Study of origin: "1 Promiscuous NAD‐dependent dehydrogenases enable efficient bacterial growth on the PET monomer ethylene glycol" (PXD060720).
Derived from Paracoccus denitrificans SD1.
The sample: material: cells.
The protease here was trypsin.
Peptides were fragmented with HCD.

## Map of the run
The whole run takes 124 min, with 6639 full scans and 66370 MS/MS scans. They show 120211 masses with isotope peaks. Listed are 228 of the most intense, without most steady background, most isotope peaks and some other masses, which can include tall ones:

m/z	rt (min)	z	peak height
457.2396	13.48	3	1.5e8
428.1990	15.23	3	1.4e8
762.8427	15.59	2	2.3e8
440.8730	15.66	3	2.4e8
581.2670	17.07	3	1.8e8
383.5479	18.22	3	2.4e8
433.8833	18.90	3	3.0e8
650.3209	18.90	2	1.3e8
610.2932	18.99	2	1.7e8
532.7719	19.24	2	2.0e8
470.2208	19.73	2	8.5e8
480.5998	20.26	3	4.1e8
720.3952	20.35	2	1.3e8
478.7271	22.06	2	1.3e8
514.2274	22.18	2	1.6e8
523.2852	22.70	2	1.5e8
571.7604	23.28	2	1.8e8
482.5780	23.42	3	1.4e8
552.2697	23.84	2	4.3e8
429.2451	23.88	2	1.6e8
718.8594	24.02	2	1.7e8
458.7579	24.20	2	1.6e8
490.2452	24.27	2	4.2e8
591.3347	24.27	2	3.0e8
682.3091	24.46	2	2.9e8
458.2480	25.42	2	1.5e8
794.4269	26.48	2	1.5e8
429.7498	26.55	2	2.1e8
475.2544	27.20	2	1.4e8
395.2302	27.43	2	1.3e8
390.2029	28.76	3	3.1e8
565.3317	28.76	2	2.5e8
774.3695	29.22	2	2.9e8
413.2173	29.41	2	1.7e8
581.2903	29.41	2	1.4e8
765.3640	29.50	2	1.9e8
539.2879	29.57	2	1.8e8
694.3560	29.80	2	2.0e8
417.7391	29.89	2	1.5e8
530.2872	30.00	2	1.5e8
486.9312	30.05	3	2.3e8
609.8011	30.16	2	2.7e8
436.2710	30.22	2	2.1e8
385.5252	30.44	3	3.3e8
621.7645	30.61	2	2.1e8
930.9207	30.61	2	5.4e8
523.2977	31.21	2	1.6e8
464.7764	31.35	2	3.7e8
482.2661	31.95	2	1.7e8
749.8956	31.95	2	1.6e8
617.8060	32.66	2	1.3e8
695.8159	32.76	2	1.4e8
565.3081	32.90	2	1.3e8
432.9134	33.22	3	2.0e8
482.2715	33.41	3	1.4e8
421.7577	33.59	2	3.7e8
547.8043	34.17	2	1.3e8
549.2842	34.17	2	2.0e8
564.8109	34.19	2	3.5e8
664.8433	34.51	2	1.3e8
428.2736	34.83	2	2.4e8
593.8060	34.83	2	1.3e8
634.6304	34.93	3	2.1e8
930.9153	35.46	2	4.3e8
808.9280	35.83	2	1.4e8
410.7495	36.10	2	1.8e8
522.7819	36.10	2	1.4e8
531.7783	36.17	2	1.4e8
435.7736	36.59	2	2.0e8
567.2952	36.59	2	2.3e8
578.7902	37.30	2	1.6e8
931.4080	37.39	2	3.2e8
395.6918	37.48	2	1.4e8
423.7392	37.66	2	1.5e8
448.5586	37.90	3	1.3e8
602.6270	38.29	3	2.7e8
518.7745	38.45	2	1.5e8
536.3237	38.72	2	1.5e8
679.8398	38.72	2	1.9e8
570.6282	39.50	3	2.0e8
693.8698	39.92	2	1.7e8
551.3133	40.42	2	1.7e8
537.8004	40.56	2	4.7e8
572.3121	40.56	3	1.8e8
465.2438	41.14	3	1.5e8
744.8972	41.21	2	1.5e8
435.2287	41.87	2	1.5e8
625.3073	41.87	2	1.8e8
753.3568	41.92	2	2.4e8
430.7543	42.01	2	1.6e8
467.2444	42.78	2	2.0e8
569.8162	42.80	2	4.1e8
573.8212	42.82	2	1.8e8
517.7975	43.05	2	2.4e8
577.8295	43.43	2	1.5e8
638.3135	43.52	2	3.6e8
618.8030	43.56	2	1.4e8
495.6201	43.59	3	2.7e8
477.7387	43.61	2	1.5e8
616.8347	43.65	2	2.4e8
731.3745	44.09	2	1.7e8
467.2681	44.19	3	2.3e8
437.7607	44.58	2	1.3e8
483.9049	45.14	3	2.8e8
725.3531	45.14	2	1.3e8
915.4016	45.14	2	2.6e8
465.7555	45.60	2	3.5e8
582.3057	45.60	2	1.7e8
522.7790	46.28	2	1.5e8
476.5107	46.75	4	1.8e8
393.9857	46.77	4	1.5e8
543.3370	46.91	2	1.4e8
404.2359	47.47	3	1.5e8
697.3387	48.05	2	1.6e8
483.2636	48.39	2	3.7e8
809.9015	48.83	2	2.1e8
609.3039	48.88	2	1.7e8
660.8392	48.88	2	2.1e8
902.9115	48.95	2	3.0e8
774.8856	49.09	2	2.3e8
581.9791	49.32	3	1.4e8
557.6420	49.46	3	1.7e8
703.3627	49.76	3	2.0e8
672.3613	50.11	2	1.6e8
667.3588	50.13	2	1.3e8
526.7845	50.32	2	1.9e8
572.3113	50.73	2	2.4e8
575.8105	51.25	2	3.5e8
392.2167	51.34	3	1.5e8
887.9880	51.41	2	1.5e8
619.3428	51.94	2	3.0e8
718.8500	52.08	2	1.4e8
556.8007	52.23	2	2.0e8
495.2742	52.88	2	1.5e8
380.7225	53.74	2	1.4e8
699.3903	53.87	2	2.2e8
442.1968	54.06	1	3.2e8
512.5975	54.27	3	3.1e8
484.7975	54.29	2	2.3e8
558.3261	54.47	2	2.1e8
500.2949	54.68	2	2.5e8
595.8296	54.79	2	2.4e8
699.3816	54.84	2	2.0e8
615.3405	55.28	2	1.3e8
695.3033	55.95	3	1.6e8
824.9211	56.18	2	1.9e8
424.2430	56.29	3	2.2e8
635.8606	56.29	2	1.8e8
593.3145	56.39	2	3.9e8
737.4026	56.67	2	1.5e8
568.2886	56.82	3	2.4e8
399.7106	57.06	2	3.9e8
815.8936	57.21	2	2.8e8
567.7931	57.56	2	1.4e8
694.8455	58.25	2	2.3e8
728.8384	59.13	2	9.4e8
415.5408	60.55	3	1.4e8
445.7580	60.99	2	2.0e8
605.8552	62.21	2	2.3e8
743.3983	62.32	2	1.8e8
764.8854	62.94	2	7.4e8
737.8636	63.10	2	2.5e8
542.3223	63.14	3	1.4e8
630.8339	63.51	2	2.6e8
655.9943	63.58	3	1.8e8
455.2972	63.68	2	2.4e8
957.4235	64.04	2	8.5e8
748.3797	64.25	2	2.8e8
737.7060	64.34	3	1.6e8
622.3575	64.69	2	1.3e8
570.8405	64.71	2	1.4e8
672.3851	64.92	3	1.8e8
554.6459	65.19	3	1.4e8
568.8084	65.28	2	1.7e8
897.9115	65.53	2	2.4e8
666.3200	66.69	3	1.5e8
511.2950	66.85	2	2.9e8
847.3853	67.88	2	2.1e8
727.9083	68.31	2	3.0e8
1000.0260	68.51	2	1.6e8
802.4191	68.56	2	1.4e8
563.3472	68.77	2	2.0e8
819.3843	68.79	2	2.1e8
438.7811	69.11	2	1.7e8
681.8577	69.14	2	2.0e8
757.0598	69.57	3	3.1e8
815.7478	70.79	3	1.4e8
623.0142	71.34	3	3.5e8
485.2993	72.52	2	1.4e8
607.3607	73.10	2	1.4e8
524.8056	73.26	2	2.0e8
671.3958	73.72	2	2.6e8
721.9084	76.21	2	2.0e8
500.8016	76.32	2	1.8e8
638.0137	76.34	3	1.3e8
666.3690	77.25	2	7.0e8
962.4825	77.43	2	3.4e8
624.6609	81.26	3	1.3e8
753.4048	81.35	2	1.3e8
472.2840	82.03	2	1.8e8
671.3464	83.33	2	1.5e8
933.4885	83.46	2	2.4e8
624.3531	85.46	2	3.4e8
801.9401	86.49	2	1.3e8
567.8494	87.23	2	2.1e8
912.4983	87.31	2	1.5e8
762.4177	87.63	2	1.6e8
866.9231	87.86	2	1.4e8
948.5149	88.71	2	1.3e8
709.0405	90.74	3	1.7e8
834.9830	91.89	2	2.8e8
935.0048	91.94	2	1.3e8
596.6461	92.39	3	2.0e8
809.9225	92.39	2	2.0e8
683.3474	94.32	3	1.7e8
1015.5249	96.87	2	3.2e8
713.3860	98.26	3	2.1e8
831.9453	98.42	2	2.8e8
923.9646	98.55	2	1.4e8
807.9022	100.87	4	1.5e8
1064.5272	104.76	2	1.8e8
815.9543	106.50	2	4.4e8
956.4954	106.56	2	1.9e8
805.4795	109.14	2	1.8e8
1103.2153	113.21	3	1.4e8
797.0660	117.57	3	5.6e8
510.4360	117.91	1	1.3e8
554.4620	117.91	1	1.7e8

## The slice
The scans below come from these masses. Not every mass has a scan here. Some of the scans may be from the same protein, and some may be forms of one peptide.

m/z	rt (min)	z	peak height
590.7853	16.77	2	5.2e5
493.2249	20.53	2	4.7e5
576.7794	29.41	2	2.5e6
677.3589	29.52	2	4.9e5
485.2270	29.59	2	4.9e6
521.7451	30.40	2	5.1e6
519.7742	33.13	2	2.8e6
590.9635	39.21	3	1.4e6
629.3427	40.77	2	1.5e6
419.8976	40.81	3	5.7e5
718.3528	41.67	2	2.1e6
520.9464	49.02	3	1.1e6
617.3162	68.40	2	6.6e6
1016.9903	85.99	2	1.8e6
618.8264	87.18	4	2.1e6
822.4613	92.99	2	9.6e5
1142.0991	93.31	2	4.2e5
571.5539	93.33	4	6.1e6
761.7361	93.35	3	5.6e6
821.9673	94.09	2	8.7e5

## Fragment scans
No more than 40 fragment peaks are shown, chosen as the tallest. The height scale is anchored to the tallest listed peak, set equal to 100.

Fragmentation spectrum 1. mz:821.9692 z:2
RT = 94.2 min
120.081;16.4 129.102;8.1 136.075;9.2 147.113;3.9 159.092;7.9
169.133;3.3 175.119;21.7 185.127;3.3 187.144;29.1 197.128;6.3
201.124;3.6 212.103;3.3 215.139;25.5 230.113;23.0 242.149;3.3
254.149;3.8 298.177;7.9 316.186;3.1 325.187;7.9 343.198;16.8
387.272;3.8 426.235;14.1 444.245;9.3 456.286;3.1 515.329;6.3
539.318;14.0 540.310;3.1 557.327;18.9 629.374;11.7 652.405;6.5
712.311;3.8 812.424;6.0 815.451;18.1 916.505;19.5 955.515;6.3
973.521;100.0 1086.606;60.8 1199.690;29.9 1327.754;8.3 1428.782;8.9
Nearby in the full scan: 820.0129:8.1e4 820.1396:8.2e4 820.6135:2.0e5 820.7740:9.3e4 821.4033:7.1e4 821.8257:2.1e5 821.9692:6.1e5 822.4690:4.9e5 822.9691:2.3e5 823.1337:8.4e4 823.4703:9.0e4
Rank 1: TLTQLLGTWNGAVIR - confident
Assigned peaks: 159.092 is W immonium, 175.119 is y1, 187.144 is a2, 197.128 is b2-H2O, 212.103 is int TQ-H2O, 215.139 is b2, 230.113 is int TQ, 242.149 is int QL, 298.177 is b3-H2O, 316.186 is b3, 325.187 is int LTQ-H2O, 343.198 is int LTQ, 387.272 is y3, 426.235 is b4-H2O, 444.245 is b4, 515.329 is y5, 539.318 is b5-H2O, 557.327 is b5, 629.374 is y6, 652.405 is b6-H2O, 815.451 is y7, 916.505 is y8, 955.515 is y9-H2O, 973.521 is y9, 1086.606 is y10, 1199.690 is y11, 1327.754 is y12, 1428.782 is y13

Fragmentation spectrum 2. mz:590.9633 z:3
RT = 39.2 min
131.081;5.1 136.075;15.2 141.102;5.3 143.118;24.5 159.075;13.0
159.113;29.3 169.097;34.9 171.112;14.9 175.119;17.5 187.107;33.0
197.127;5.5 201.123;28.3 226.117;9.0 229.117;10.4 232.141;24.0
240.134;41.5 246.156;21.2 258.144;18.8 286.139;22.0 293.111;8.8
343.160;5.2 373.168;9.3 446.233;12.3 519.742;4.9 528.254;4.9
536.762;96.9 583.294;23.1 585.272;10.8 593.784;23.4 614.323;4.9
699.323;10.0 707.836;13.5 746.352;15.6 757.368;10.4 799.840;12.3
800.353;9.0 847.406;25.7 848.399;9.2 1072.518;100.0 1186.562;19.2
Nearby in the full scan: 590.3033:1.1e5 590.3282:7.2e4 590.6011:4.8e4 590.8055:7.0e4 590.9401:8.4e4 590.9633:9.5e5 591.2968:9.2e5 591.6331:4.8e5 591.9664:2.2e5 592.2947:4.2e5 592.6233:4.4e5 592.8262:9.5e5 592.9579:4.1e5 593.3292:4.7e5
Rank 1: VSAVDLNPQTYHAEAR - confident
Assigned peaks: 131.081 is int SA-CO, 136.075 is Y immonium, 143.118 is int AV-CO, 159.075 is int SA, 159.113 is a2, 169.097 is b2-H2O, 171.112 is int AV, 175.119 is y1, 187.107 is b2, 201.123 is int DL-CO, 226.117 is int PQ, 229.117 is int DL, 240.134 is b3-H2O, 246.156 is y2, 258.144 is b3, 286.139 is int AVD, 343.160 is int DLN, 373.168 is int SAVD, 446.233 is y4, 528.254 is y9-NH3²⁺, 536.762 is y9²⁺, 583.294 is y5, 585.272 is y10-NH3²⁺, 593.784 is y10²⁺, 699.323 is y12-NH3²⁺, 707.836 is y12²⁺, 746.352 is y6, 757.368 is y13²⁺, 847.406 is y7, 1072.518 is y9, 1186.562 is y10

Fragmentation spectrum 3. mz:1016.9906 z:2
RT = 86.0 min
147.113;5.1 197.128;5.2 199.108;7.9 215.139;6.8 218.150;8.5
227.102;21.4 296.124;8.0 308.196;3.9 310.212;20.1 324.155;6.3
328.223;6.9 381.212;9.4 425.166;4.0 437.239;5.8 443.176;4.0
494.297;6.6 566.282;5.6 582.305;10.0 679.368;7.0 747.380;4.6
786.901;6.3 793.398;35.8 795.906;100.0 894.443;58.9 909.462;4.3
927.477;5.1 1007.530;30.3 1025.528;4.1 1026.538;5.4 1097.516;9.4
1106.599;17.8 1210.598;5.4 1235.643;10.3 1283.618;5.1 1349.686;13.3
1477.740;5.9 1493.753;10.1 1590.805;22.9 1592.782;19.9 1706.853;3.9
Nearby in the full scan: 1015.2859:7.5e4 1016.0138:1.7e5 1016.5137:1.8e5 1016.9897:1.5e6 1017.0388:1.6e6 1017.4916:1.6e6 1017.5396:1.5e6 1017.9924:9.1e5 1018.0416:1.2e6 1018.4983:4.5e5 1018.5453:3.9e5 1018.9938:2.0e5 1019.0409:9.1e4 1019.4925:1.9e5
Rank 1: no reliable match
A peptide near this m/z would explain some peaks: LTLLDQNEVITPNPYFR/2 at m/z 1017.04, with 215.139 is b2, 328.223 is b3, 582.305 is y4, 793.398 is y6, 894.443 is y7, 927.477 is b8, 1007.530 is y8, 1106.599 is y9, 1235.643 is y10, 1349.686 is y11, 1477.740 is y12

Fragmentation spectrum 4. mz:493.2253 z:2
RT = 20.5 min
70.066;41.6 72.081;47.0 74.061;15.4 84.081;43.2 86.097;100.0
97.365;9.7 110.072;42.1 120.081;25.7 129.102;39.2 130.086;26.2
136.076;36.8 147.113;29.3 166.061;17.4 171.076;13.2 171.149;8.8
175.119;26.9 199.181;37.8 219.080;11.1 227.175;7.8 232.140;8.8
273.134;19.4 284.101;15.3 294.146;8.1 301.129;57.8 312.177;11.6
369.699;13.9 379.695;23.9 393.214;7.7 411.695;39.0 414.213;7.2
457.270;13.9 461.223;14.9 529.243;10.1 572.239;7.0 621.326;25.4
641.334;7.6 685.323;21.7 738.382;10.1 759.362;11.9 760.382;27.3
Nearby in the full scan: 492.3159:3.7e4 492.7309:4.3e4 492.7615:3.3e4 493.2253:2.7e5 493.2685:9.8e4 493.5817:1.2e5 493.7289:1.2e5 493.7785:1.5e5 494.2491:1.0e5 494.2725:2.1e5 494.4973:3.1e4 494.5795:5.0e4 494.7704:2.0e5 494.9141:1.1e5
Rank 1: YHLDYM(ox)K - confident
Assigned peaks: 84.081 is K-NH3 immonium, 86.097 is L/I immonium, 110.072 is H immonium, 129.102 is y1-H2O, 130.086 is y1-NH3, 136.076 is Y immonium, 147.113 is y1, 273.134 is a2, 294.146 is y2, 301.129 is b2, 379.695 is y6-CH4SO²⁺, 393.214 is y3-CH4SO, 411.695 is y6²⁺, 414.213 is b3, 529.243 is b4, 572.239 is y4, 621.326 is y5-CH4SO, 685.323 is y5

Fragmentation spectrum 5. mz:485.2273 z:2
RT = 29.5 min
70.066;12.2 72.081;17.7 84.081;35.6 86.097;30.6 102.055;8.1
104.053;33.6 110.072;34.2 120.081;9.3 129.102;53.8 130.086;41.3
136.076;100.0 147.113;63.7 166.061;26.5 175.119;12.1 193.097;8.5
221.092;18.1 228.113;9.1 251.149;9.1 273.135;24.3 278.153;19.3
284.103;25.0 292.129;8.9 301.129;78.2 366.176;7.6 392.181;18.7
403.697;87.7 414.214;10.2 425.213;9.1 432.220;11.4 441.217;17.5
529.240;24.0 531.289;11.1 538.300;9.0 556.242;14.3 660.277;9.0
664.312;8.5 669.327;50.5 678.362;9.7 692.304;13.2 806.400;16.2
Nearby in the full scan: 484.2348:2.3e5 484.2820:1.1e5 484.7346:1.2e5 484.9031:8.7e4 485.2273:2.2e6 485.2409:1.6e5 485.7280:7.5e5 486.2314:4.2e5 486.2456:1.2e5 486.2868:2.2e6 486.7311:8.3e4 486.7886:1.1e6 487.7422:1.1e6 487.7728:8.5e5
Relative to scan 4, the neutral mass is about 16.00 Da lighter. Shared peaks include that scan's b2, b3, b4 and y1. Shifted by that mass, divided by the ion's charge: scan 4's y2 to 278.153, y4 to 556.242, y5 to 669.327, y6²⁺ to 403.697.
Rank 1: YHLDYMK - confident
Assigned peaks: 84.081 is K-NH3 immonium, 86.097 is L/I immonium, 104.053 is M immonium, 110.072 is H immonium, 129.102 is y1-H2O, 130.086 is y1-NH3, 136.076 is Y immonium, 147.113 is y1, 251.149 is int HL, 273.135 is a2, 278.153 is y2, 301.129 is b2, 366.176 is int HLD, 392.181 is int LDY, 403.697 is y6²⁺, 414.214 is b3, 441.217 is y3, 529.240 is b4, 556.242 is y4, 664.312 is a5, 669.327 is y5, 692.304 is b5

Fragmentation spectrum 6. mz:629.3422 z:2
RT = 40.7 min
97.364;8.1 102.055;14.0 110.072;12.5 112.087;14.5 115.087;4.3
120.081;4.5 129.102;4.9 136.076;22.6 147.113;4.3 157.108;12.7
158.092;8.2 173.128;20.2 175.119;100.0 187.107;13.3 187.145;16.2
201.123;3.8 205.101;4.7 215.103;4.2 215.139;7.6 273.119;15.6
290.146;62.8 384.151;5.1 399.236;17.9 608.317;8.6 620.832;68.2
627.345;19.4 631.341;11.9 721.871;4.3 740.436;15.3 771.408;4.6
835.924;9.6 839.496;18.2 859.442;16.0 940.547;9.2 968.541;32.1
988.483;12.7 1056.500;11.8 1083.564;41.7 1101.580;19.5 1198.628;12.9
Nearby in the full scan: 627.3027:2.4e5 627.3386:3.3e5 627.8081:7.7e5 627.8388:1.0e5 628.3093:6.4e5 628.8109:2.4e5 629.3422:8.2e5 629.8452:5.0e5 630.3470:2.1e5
Rank 1: RIEVELVEDR - confident
Assigned peaks: 102.055 is E immonium, 112.087 is R-NH3 immonium, 157.108 is y1-H2O, 158.092 is y1-NH3, 175.119 is y1, 273.119 is y2-NH3, 290.146 is y2, 399.236 is b3, 620.832 is precursor-NH3²⁺, 627.345 is b5, 631.341 is y5, 740.436 is b6, 839.496 is b7, 859.442 is y7, 940.547 is a8, 968.541 is b8, 988.483 is y8, 1083.564 is b9, 1101.580 is y9

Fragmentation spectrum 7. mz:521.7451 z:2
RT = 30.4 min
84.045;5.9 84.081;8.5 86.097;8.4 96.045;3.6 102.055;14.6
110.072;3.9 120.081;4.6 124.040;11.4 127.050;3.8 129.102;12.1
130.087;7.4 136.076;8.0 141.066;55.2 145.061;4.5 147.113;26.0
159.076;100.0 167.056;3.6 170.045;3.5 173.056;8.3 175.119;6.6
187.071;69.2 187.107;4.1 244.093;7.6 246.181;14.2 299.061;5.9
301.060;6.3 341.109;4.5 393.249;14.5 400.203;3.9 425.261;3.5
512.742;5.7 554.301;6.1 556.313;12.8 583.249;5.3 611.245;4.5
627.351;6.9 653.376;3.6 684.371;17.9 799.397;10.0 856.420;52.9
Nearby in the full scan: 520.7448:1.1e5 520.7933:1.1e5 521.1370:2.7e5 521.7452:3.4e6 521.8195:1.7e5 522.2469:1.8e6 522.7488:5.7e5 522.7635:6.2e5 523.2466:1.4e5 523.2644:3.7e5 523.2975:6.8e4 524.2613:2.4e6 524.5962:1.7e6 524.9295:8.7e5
Rank 1: unassigned

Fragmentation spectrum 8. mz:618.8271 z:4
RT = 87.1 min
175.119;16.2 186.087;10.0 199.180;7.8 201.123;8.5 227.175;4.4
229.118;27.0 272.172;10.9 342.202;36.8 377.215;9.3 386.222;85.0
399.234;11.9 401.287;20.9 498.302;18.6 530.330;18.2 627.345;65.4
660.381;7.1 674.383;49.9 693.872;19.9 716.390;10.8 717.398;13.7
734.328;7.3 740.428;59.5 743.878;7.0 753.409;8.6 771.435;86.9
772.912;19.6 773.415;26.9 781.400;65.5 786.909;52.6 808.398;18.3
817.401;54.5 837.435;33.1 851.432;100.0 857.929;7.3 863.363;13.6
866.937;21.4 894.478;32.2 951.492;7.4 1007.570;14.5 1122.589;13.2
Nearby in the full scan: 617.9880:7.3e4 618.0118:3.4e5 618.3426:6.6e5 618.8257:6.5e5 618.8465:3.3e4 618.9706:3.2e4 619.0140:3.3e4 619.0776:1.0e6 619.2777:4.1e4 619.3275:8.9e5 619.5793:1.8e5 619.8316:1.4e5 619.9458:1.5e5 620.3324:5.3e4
Against scan 6, this peptide measures about 1214.61 Da heavier. The peaks in common include scan 6's b3, b5, b6 and y1.
Rank 1: RIEVELVEDRFWEPGSEILR - confident
Assigned peaks: 175.119 is y1, 199.180 is int IL-CO, 227.175 is int IL, 377.215 is y7-H2O²⁺, 386.222 is y7²⁺, 399.234 is b3, 401.287 is y3, 498.302 is b4, 530.330 is y4, 627.345 is b5, 674.383 is y6, 693.872 is b11²⁺, 740.428 is b6, 743.878 is y12-H2O²⁺, 771.435 is y7, 786.909 is b12²⁺, 808.398 is y13-H2O²⁺, 817.401 is y13²⁺, 851.432 is b13²⁺, 857.929 is y14-H2O²⁺, 866.937 is y14²⁺
Probable second peptide in the scan: IDIIYGIWSR/2 at m/z 618.34, with 229.118 is b2, 342.202 is b3, 781.400 is y6, 894.478 is y7, 1007.570 is y8, 1122.589 is y9

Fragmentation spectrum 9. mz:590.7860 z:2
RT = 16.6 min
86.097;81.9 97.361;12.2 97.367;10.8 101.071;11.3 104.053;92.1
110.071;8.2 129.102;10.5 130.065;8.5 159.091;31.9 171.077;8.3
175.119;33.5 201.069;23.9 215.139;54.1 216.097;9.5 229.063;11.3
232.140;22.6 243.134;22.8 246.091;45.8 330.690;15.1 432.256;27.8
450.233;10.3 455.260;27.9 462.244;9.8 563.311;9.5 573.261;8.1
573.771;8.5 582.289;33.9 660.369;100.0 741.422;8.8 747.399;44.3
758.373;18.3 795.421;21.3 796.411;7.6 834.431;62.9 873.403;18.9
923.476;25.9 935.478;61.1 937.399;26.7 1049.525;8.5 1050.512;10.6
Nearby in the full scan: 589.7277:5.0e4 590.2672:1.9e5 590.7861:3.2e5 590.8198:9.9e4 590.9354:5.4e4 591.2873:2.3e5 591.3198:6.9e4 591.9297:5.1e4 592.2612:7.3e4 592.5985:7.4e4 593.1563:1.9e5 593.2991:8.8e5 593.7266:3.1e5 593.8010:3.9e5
Rank 1: MNTSSPSSTIR - confident
Assigned peaks: 86.097 is L/I immonium, 104.053 is M immonium, 175.119 is y1, 215.139 is int TI, 216.097 is int NT, 229.063 is b2-NH3, 246.091 is b2, 330.690 is y6²⁺, 563.311 is y5, 660.369 is y6, 747.399 is y7, 834.431 is y8, 935.478 is y9, 1049.525 is y10

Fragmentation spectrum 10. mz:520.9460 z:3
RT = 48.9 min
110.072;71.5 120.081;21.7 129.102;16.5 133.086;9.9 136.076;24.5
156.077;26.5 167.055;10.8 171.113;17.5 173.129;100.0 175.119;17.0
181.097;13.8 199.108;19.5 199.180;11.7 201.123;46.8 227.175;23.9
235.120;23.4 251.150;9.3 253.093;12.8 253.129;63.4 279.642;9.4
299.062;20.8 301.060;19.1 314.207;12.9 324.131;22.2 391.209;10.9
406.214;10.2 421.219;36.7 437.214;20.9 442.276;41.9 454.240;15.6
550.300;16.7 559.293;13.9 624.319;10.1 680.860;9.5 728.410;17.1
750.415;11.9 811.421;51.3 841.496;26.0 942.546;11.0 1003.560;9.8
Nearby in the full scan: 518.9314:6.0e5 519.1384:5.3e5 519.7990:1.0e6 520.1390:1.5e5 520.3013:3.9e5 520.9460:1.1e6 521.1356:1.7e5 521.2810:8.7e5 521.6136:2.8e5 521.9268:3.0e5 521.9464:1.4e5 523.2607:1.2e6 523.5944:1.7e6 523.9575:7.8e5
Rank 1: SLLADHLPGVHPAPH - confident
Assigned peaks: 110.072 is H immonium, 156.077 is y1, 173.129 is a2, 199.180 is int LL-CO, 201.123 is b2, 227.175 is int LL, 235.120 is y2-H2O, 251.150 is int HL, 253.093 is int DH, 253.129 is y2, 279.642 is y5²⁺, 314.207 is b3, 324.131 is int ADH, 391.209 is int PGVH, 406.214 is y8²⁺, 421.219 is y4, 437.214 is int LADH, 454.240 is y13³⁺, 624.319 is y12²⁺, 680.860 is y13²⁺, 750.415 is b7, 811.421 is y8, 1003.560 is b10

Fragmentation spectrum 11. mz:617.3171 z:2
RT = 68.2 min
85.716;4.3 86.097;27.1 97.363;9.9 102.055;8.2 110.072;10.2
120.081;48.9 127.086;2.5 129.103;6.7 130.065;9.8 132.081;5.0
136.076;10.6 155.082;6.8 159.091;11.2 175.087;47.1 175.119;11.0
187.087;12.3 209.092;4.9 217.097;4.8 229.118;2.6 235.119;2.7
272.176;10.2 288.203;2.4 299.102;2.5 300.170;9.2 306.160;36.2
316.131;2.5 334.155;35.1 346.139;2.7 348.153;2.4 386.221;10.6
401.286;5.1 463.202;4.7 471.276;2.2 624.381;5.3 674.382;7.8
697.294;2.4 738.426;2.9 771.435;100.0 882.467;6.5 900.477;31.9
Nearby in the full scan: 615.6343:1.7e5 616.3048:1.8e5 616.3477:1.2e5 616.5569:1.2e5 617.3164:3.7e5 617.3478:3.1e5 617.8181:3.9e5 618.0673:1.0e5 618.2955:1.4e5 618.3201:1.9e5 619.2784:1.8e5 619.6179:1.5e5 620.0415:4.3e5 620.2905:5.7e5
Compared with scan 8, the neutral mass is about 1238.66 Da lighter. Recurring here: that scan's y1, y3, y6, y7 and y7²⁺.
Rank 1: FWEPGSEILR - confident
Assigned peaks: 86.097 is L/I immonium, 102.055 is E immonium, 120.081 is F immonium, 127.086 is int PG-CO, 155.082 is int PG, 159.091 is W immonium, 175.119 is y1, 288.203 is y2, 306.160 is a2, 316.131 is int WE, 334.155 is b2, 386.221 is y7²⁺, 401.286 is y3, 674.382 is y6, 771.435 is y7, 882.467 is y8-H2O, 900.477 is y8

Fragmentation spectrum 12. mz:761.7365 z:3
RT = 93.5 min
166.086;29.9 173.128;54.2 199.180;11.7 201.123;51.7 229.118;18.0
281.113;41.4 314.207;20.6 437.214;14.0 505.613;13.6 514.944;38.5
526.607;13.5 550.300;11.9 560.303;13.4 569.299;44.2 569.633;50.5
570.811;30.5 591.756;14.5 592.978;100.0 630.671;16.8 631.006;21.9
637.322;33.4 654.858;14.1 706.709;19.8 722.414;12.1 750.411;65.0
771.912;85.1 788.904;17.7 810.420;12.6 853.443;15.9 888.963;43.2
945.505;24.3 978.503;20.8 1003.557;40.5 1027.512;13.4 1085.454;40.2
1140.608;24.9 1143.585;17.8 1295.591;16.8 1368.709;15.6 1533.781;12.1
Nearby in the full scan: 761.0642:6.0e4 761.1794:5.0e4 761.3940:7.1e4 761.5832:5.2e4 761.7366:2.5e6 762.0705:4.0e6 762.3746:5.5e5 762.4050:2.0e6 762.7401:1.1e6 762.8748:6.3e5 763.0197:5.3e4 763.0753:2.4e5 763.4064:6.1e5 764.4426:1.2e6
Compared with scan 10, this peptide measures about 722.37 Da heavier. The peaks in common include that scan's b2, b3, b7 and b10. Moved by the same mass: scan 10's y4 to 1143.585 (y10 here), y8 to 1533.781 (y14 here).
Rank 1: SLLADHLPGVHPAPHYALLDF - confident
Assigned peaks: 166.086 is y1, 173.128 is a2, 201.123 is b2, 229.118 is int LD, 281.113 is y2, 314.207 is b3, 437.214 is int LADH, 560.303 is y5-H2O, 570.811 is b11²⁺, 654.858 is b13²⁺, 722.414 is a7, 750.411 is b7, 771.912 is b15²⁺, 853.443 is b16²⁺, 888.963 is b17²⁺, 945.505 is b18²⁺, 1003.557 is b10, 1140.608 is b11, 1143.585 is y10, 1533.781 is y14

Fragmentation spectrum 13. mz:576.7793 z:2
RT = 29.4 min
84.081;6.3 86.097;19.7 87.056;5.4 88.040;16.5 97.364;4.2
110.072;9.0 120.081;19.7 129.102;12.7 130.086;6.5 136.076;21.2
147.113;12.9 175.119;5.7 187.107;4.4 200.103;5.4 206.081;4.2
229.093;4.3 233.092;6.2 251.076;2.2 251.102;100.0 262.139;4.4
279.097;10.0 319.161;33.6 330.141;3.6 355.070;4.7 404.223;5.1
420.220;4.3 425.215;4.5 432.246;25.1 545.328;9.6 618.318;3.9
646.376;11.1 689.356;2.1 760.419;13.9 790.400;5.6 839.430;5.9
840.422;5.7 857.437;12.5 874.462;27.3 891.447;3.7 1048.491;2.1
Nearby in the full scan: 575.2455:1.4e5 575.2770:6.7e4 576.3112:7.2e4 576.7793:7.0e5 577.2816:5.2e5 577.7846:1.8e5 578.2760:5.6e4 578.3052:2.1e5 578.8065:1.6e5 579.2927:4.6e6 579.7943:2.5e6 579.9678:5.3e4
Rank 1: DYNNTIIGDK - confident
Assigned peaks: 84.081 is K-NH3 immonium, 86.097 is L/I immonium, 87.056 is N immonium, 88.040 is a1, 129.102 is y1-H2O, 130.086 is y1-NH3, 136.076 is Y immonium, 147.113 is y1, 229.093 is int NN, 251.102 is a2, 262.139 is y2, 279.097 is b2, 319.161 is y3, 330.141 is int NNT, 432.246 is y4, 545.328 is y5, 646.376 is y6, 760.419 is y7, 857.437 is y8-NH3, 874.462 is y8

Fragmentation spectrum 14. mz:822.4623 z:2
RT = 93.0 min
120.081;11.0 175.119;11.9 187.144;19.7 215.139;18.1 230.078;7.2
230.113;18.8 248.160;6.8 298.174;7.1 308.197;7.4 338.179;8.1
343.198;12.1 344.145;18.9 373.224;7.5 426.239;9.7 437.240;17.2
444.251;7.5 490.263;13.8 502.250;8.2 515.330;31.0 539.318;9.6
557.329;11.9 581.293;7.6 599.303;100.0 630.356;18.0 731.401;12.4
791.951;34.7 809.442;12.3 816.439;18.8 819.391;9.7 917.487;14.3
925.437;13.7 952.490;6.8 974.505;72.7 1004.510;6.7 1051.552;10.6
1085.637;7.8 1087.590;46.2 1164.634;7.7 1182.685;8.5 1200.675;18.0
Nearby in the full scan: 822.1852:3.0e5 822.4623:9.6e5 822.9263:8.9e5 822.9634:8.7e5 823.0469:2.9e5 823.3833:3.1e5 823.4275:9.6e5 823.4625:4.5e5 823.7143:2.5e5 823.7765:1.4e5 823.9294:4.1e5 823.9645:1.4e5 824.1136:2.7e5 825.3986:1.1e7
Compared with scan 1, this peptide measures about 0.99 Da heavier. Recurring here: scan 1's b2, b4, b5, y1 and y5. Shifted by that mass: scan 1's y6 to 630.356, y7 to 816.439, y8 to 917.487, y9 to 974.505, y10 to 1087.590.
Rank 1: TLTQLLGTWN(deam)GAVIR - confident
Assigned peaks: 175.119 is y1, 187.144 is a2, 215.139 is b2, 230.113 is int TQ, 298.174 is b3-H2O, 343.198 is int LTQ, 426.239 is b4-H2O, 444.251 is b4, 515.330 is y5, 539.318 is b5-H2O, 557.329 is b5, 630.356 is y6, 816.439 is y7, 917.487 is y8, 974.505 is y9, 1087.590 is y10, 1200.675 is y11

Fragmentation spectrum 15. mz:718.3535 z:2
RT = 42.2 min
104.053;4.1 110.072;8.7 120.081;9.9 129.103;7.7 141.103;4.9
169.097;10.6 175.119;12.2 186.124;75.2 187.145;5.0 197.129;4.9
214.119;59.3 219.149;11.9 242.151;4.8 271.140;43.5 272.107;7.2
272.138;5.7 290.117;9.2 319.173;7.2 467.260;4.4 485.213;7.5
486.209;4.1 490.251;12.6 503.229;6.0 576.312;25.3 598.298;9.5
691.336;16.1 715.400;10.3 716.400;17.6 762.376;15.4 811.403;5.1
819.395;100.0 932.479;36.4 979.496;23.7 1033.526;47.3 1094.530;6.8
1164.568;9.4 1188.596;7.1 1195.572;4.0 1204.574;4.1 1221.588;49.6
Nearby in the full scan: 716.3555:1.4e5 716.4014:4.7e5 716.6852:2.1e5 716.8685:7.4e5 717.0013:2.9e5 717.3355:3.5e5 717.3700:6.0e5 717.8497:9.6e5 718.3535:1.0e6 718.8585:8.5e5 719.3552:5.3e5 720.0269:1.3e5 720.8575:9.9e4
Rank 1: none found
A peptide near this m/z would explain some peaks: NVGMTIGADGSISGR/2 at m/z 717.85, with 175.119 is y1, 214.119 is b2, 271.140 is b3, 319.173 is y3, 503.229 is b5, 576.312 is y6, 691.336 is y7, 762.376 is y8, 819.395 is y9, 932.479 is y10, 1033.526 is y11, 1164.568 is y12, 1221.588 is y13

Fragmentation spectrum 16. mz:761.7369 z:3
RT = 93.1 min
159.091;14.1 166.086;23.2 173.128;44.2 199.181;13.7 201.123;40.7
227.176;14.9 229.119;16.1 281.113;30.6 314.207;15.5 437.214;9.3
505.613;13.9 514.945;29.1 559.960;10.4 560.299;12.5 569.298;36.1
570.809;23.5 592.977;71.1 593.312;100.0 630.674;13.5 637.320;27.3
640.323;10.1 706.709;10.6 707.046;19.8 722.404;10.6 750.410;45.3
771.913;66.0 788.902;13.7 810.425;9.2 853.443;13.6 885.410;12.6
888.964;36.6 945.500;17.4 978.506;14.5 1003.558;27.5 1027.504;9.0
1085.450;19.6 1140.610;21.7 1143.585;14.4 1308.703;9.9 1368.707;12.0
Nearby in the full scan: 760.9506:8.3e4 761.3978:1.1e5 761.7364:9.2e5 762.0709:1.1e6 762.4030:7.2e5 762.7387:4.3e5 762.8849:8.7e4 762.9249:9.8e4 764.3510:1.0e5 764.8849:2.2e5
Same precursor as scan 12 and at about the same time. Shared peaks include that scan's b11²⁺, b15²⁺, b16²⁺, b17²⁺, b18²⁺, y1, y2 and y10.
Rank 1: SLLADHLPGVHPAPHYALLDF - confident
Assigned peaks: 166.086 is y1, 173.128 is a2, 199.181 is int LL-CO, 201.123 is b2, 227.176 is int LL, 229.119 is int LD, 281.113 is y2, 314.207 is b3, 437.214 is int LADH, 560.299 is y5-H2O, 570.809 is b11²⁺, 750.410 is b7, 771.913 is b15²⁺, 853.443 is b16²⁺, 888.964 is b17²⁺, 945.500 is b18²⁺, 1003.558 is b10, 1140.610 is b11, 1143.585 is y10, 1308.703 is b13

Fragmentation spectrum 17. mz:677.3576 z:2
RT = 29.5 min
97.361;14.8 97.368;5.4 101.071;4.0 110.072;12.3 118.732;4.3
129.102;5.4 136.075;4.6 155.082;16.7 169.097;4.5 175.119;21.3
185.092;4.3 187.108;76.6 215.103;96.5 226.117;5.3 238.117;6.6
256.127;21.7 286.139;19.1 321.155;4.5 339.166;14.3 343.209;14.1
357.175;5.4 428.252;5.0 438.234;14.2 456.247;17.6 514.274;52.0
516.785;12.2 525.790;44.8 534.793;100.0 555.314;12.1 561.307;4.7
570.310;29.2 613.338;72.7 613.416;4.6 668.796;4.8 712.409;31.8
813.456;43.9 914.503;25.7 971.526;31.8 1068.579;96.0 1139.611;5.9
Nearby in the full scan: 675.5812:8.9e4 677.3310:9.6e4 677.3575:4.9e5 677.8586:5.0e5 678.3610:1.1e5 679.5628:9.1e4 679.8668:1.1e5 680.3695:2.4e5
Rank 1: DVAPGTTVVGNPAR - confident
Assigned peaks: 155.082 is int PG, 169.097 is int AP, 175.119 is y1, 187.108 is a2, 215.103 is b2, 226.117 is int APG, 238.117 is int PGT-H2O, 256.127 is int PGT, 286.139 is b3, 343.209 is y3, 357.175 is int PGTT, 456.247 is int PGTTV, 514.274 is y5, 525.790 is y11-H2O²⁺, 534.793 is y11²⁺, 555.314 is int PGTTVV, 561.307 is y12-H2O²⁺, 570.310 is y12²⁺, 613.338 is y6, 712.409 is y7, 813.456 is y8, 914.503 is y9, 971.526 is y10, 1068.579 is y11, 1139.611 is y12

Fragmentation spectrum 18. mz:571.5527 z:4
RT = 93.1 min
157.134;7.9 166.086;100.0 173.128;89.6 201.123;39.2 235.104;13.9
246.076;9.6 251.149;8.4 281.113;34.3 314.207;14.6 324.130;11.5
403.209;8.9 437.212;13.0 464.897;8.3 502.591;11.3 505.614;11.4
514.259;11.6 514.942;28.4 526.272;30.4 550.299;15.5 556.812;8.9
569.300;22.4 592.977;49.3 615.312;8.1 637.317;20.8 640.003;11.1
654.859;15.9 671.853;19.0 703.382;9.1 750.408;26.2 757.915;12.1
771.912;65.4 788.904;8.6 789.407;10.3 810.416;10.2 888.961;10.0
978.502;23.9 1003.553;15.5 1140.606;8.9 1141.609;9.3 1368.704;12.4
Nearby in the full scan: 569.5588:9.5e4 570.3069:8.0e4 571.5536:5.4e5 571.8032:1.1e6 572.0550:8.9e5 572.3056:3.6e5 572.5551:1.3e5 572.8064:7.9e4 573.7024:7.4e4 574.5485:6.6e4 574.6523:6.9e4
Same neutral mass as scan 12, at another charge and at about the same time. Recurring here: that scan's b7, b10, b11, b13²⁺, b15²⁺, b17²⁺, y1 and y2.
Rank 1: SLLADHLPGVHPAPHYALLDF - confident
Assigned peaks: 166.086 is y1, 173.128 is a2, 201.123 is b2, 251.149 is int HL, 281.113 is y2, 314.207 is b3, 324.130 is int ADH, 403.209 is int HPAP, 437.212 is int LADH, 514.942 is b15³⁺, 569.300 is b16³⁺, 592.977 is b17³⁺, 654.859 is b13²⁺, 703.382 is b14²⁺, 750.408 is b7, 771.912 is b15²⁺, 888.961 is b17²⁺, 1003.553 is b10, 1140.606 is b11, 1141.609 is b11 13C

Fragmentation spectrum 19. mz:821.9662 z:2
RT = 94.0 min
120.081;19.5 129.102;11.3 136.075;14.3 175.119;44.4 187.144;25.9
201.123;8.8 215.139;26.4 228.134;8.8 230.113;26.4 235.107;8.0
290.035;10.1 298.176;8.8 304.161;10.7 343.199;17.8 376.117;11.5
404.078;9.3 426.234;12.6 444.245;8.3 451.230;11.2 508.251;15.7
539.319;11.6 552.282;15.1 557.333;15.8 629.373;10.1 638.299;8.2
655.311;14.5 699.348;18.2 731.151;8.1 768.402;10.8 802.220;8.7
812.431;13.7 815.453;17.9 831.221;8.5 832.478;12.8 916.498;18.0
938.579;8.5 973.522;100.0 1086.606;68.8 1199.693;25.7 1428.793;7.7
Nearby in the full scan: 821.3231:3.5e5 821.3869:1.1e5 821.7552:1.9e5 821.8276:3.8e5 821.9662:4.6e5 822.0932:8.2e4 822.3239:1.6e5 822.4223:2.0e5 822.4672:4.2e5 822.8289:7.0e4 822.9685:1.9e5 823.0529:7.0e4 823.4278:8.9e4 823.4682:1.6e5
The same precursor as scan 1 and at about the same time. Shared peaks include that scan's y1, y6, y7, y8, y9, y10, y11 and y13.
Rank 1: TLTQLLGTWNGAVIR - confident
Assigned peaks: 175.119 is y1, 187.144 is a2, 215.139 is b2, 228.134 is int GAV, 230.113 is int TQ, 298.176 is b3-H2O, 343.199 is int LTQ, 426.234 is b4-H2O, 444.245 is b4, 539.319 is b5-H2O, 557.333 is b5, 629.373 is y6, 815.453 is y7, 916.498 is y8, 973.522 is y9, 1086.606 is y10, 1199.693 is y11, 1428.793 is y13

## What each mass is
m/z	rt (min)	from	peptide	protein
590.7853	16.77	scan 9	MNTSSPSSTIR	Glutathione S-transferase, N-terminal domain (A1B4D6)
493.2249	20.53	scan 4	YHLDYM(ox)K	Glutathione S-transferase, N-terminal domain (A1B4D6)
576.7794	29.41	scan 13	DYNNTIIGDK	Transferase hexapeptide repeat containing protein (A1B2V3)
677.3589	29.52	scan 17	DVAPGTTVVGNPAR	Transferase hexapeptide repeat containing protein (A1B2V3)
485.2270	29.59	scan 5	YHLDYMK	Glutathione S-transferase, N-terminal domain (A1B4D6)
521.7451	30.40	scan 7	no label	-
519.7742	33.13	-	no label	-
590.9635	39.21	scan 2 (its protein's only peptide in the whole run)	VSAVDLNPQTYHAEAR	Mammalian cell entry related domain protein (A1B1H9) (rests on one peptide)
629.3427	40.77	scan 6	RIEVELVEDR	Glutathione S-transferase, N-terminal domain (A1B4D6)
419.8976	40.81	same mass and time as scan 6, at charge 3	RIEVELVEDR	Glutathione S-transferase, N-terminal domain (A1B4D6)
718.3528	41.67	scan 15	no label	-
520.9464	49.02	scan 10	SLLADHLPGVHPAPH	Glutathione S-transferase, N-terminal domain (A1B4D6)
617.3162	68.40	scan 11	FWEPGSEILR	Glutathione S-transferase, N-terminal domain (A1B4D6)
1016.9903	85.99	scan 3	no label	-
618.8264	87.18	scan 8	RIEVELVEDRFWEPGSEILR	Glutathione S-transferase, N-terminal domain (A1B4D6)
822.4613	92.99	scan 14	TLTQLLGTWN(deam)GAVIR	Transferase hexapeptide repeat containing protein (A1B2V3)
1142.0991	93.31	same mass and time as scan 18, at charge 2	SLLADHLPGVHPAPHYALLDF	Glutathione S-transferase, N-terminal domain (A1B4D6)
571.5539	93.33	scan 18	SLLADHLPGVHPAPHYALLDF	Glutathione S-transferase, N-terminal domain (A1B4D6)
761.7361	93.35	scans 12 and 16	SLLADHLPGVHPAPHYALLDF	Glutathione S-transferase, N-terminal domain (A1B4D6)
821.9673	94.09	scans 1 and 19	TLTQLLGTWNGAVIR	Transferase hexapeptide repeat containing protein (A1B2V3)

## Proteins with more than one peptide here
- Scans 1, 13, 14, 17 and 19: 3 peptides of Transferase hexapeptide repeat containing protein (Pden_1750, A1B2V3). These scans cover residues 33-42, 47-61 and 163-176 of its 182 residues.
- Scans 4, 5, 6, 8, 9, 10, 11, 12, 16 and 18: 7 peptides of Glutathione S-transferase, N-terminal domain (Pden_2289, A1B4D6). These scans cover residues 24-34, 55-74, 169-175 and 232-252 of its 252 residues.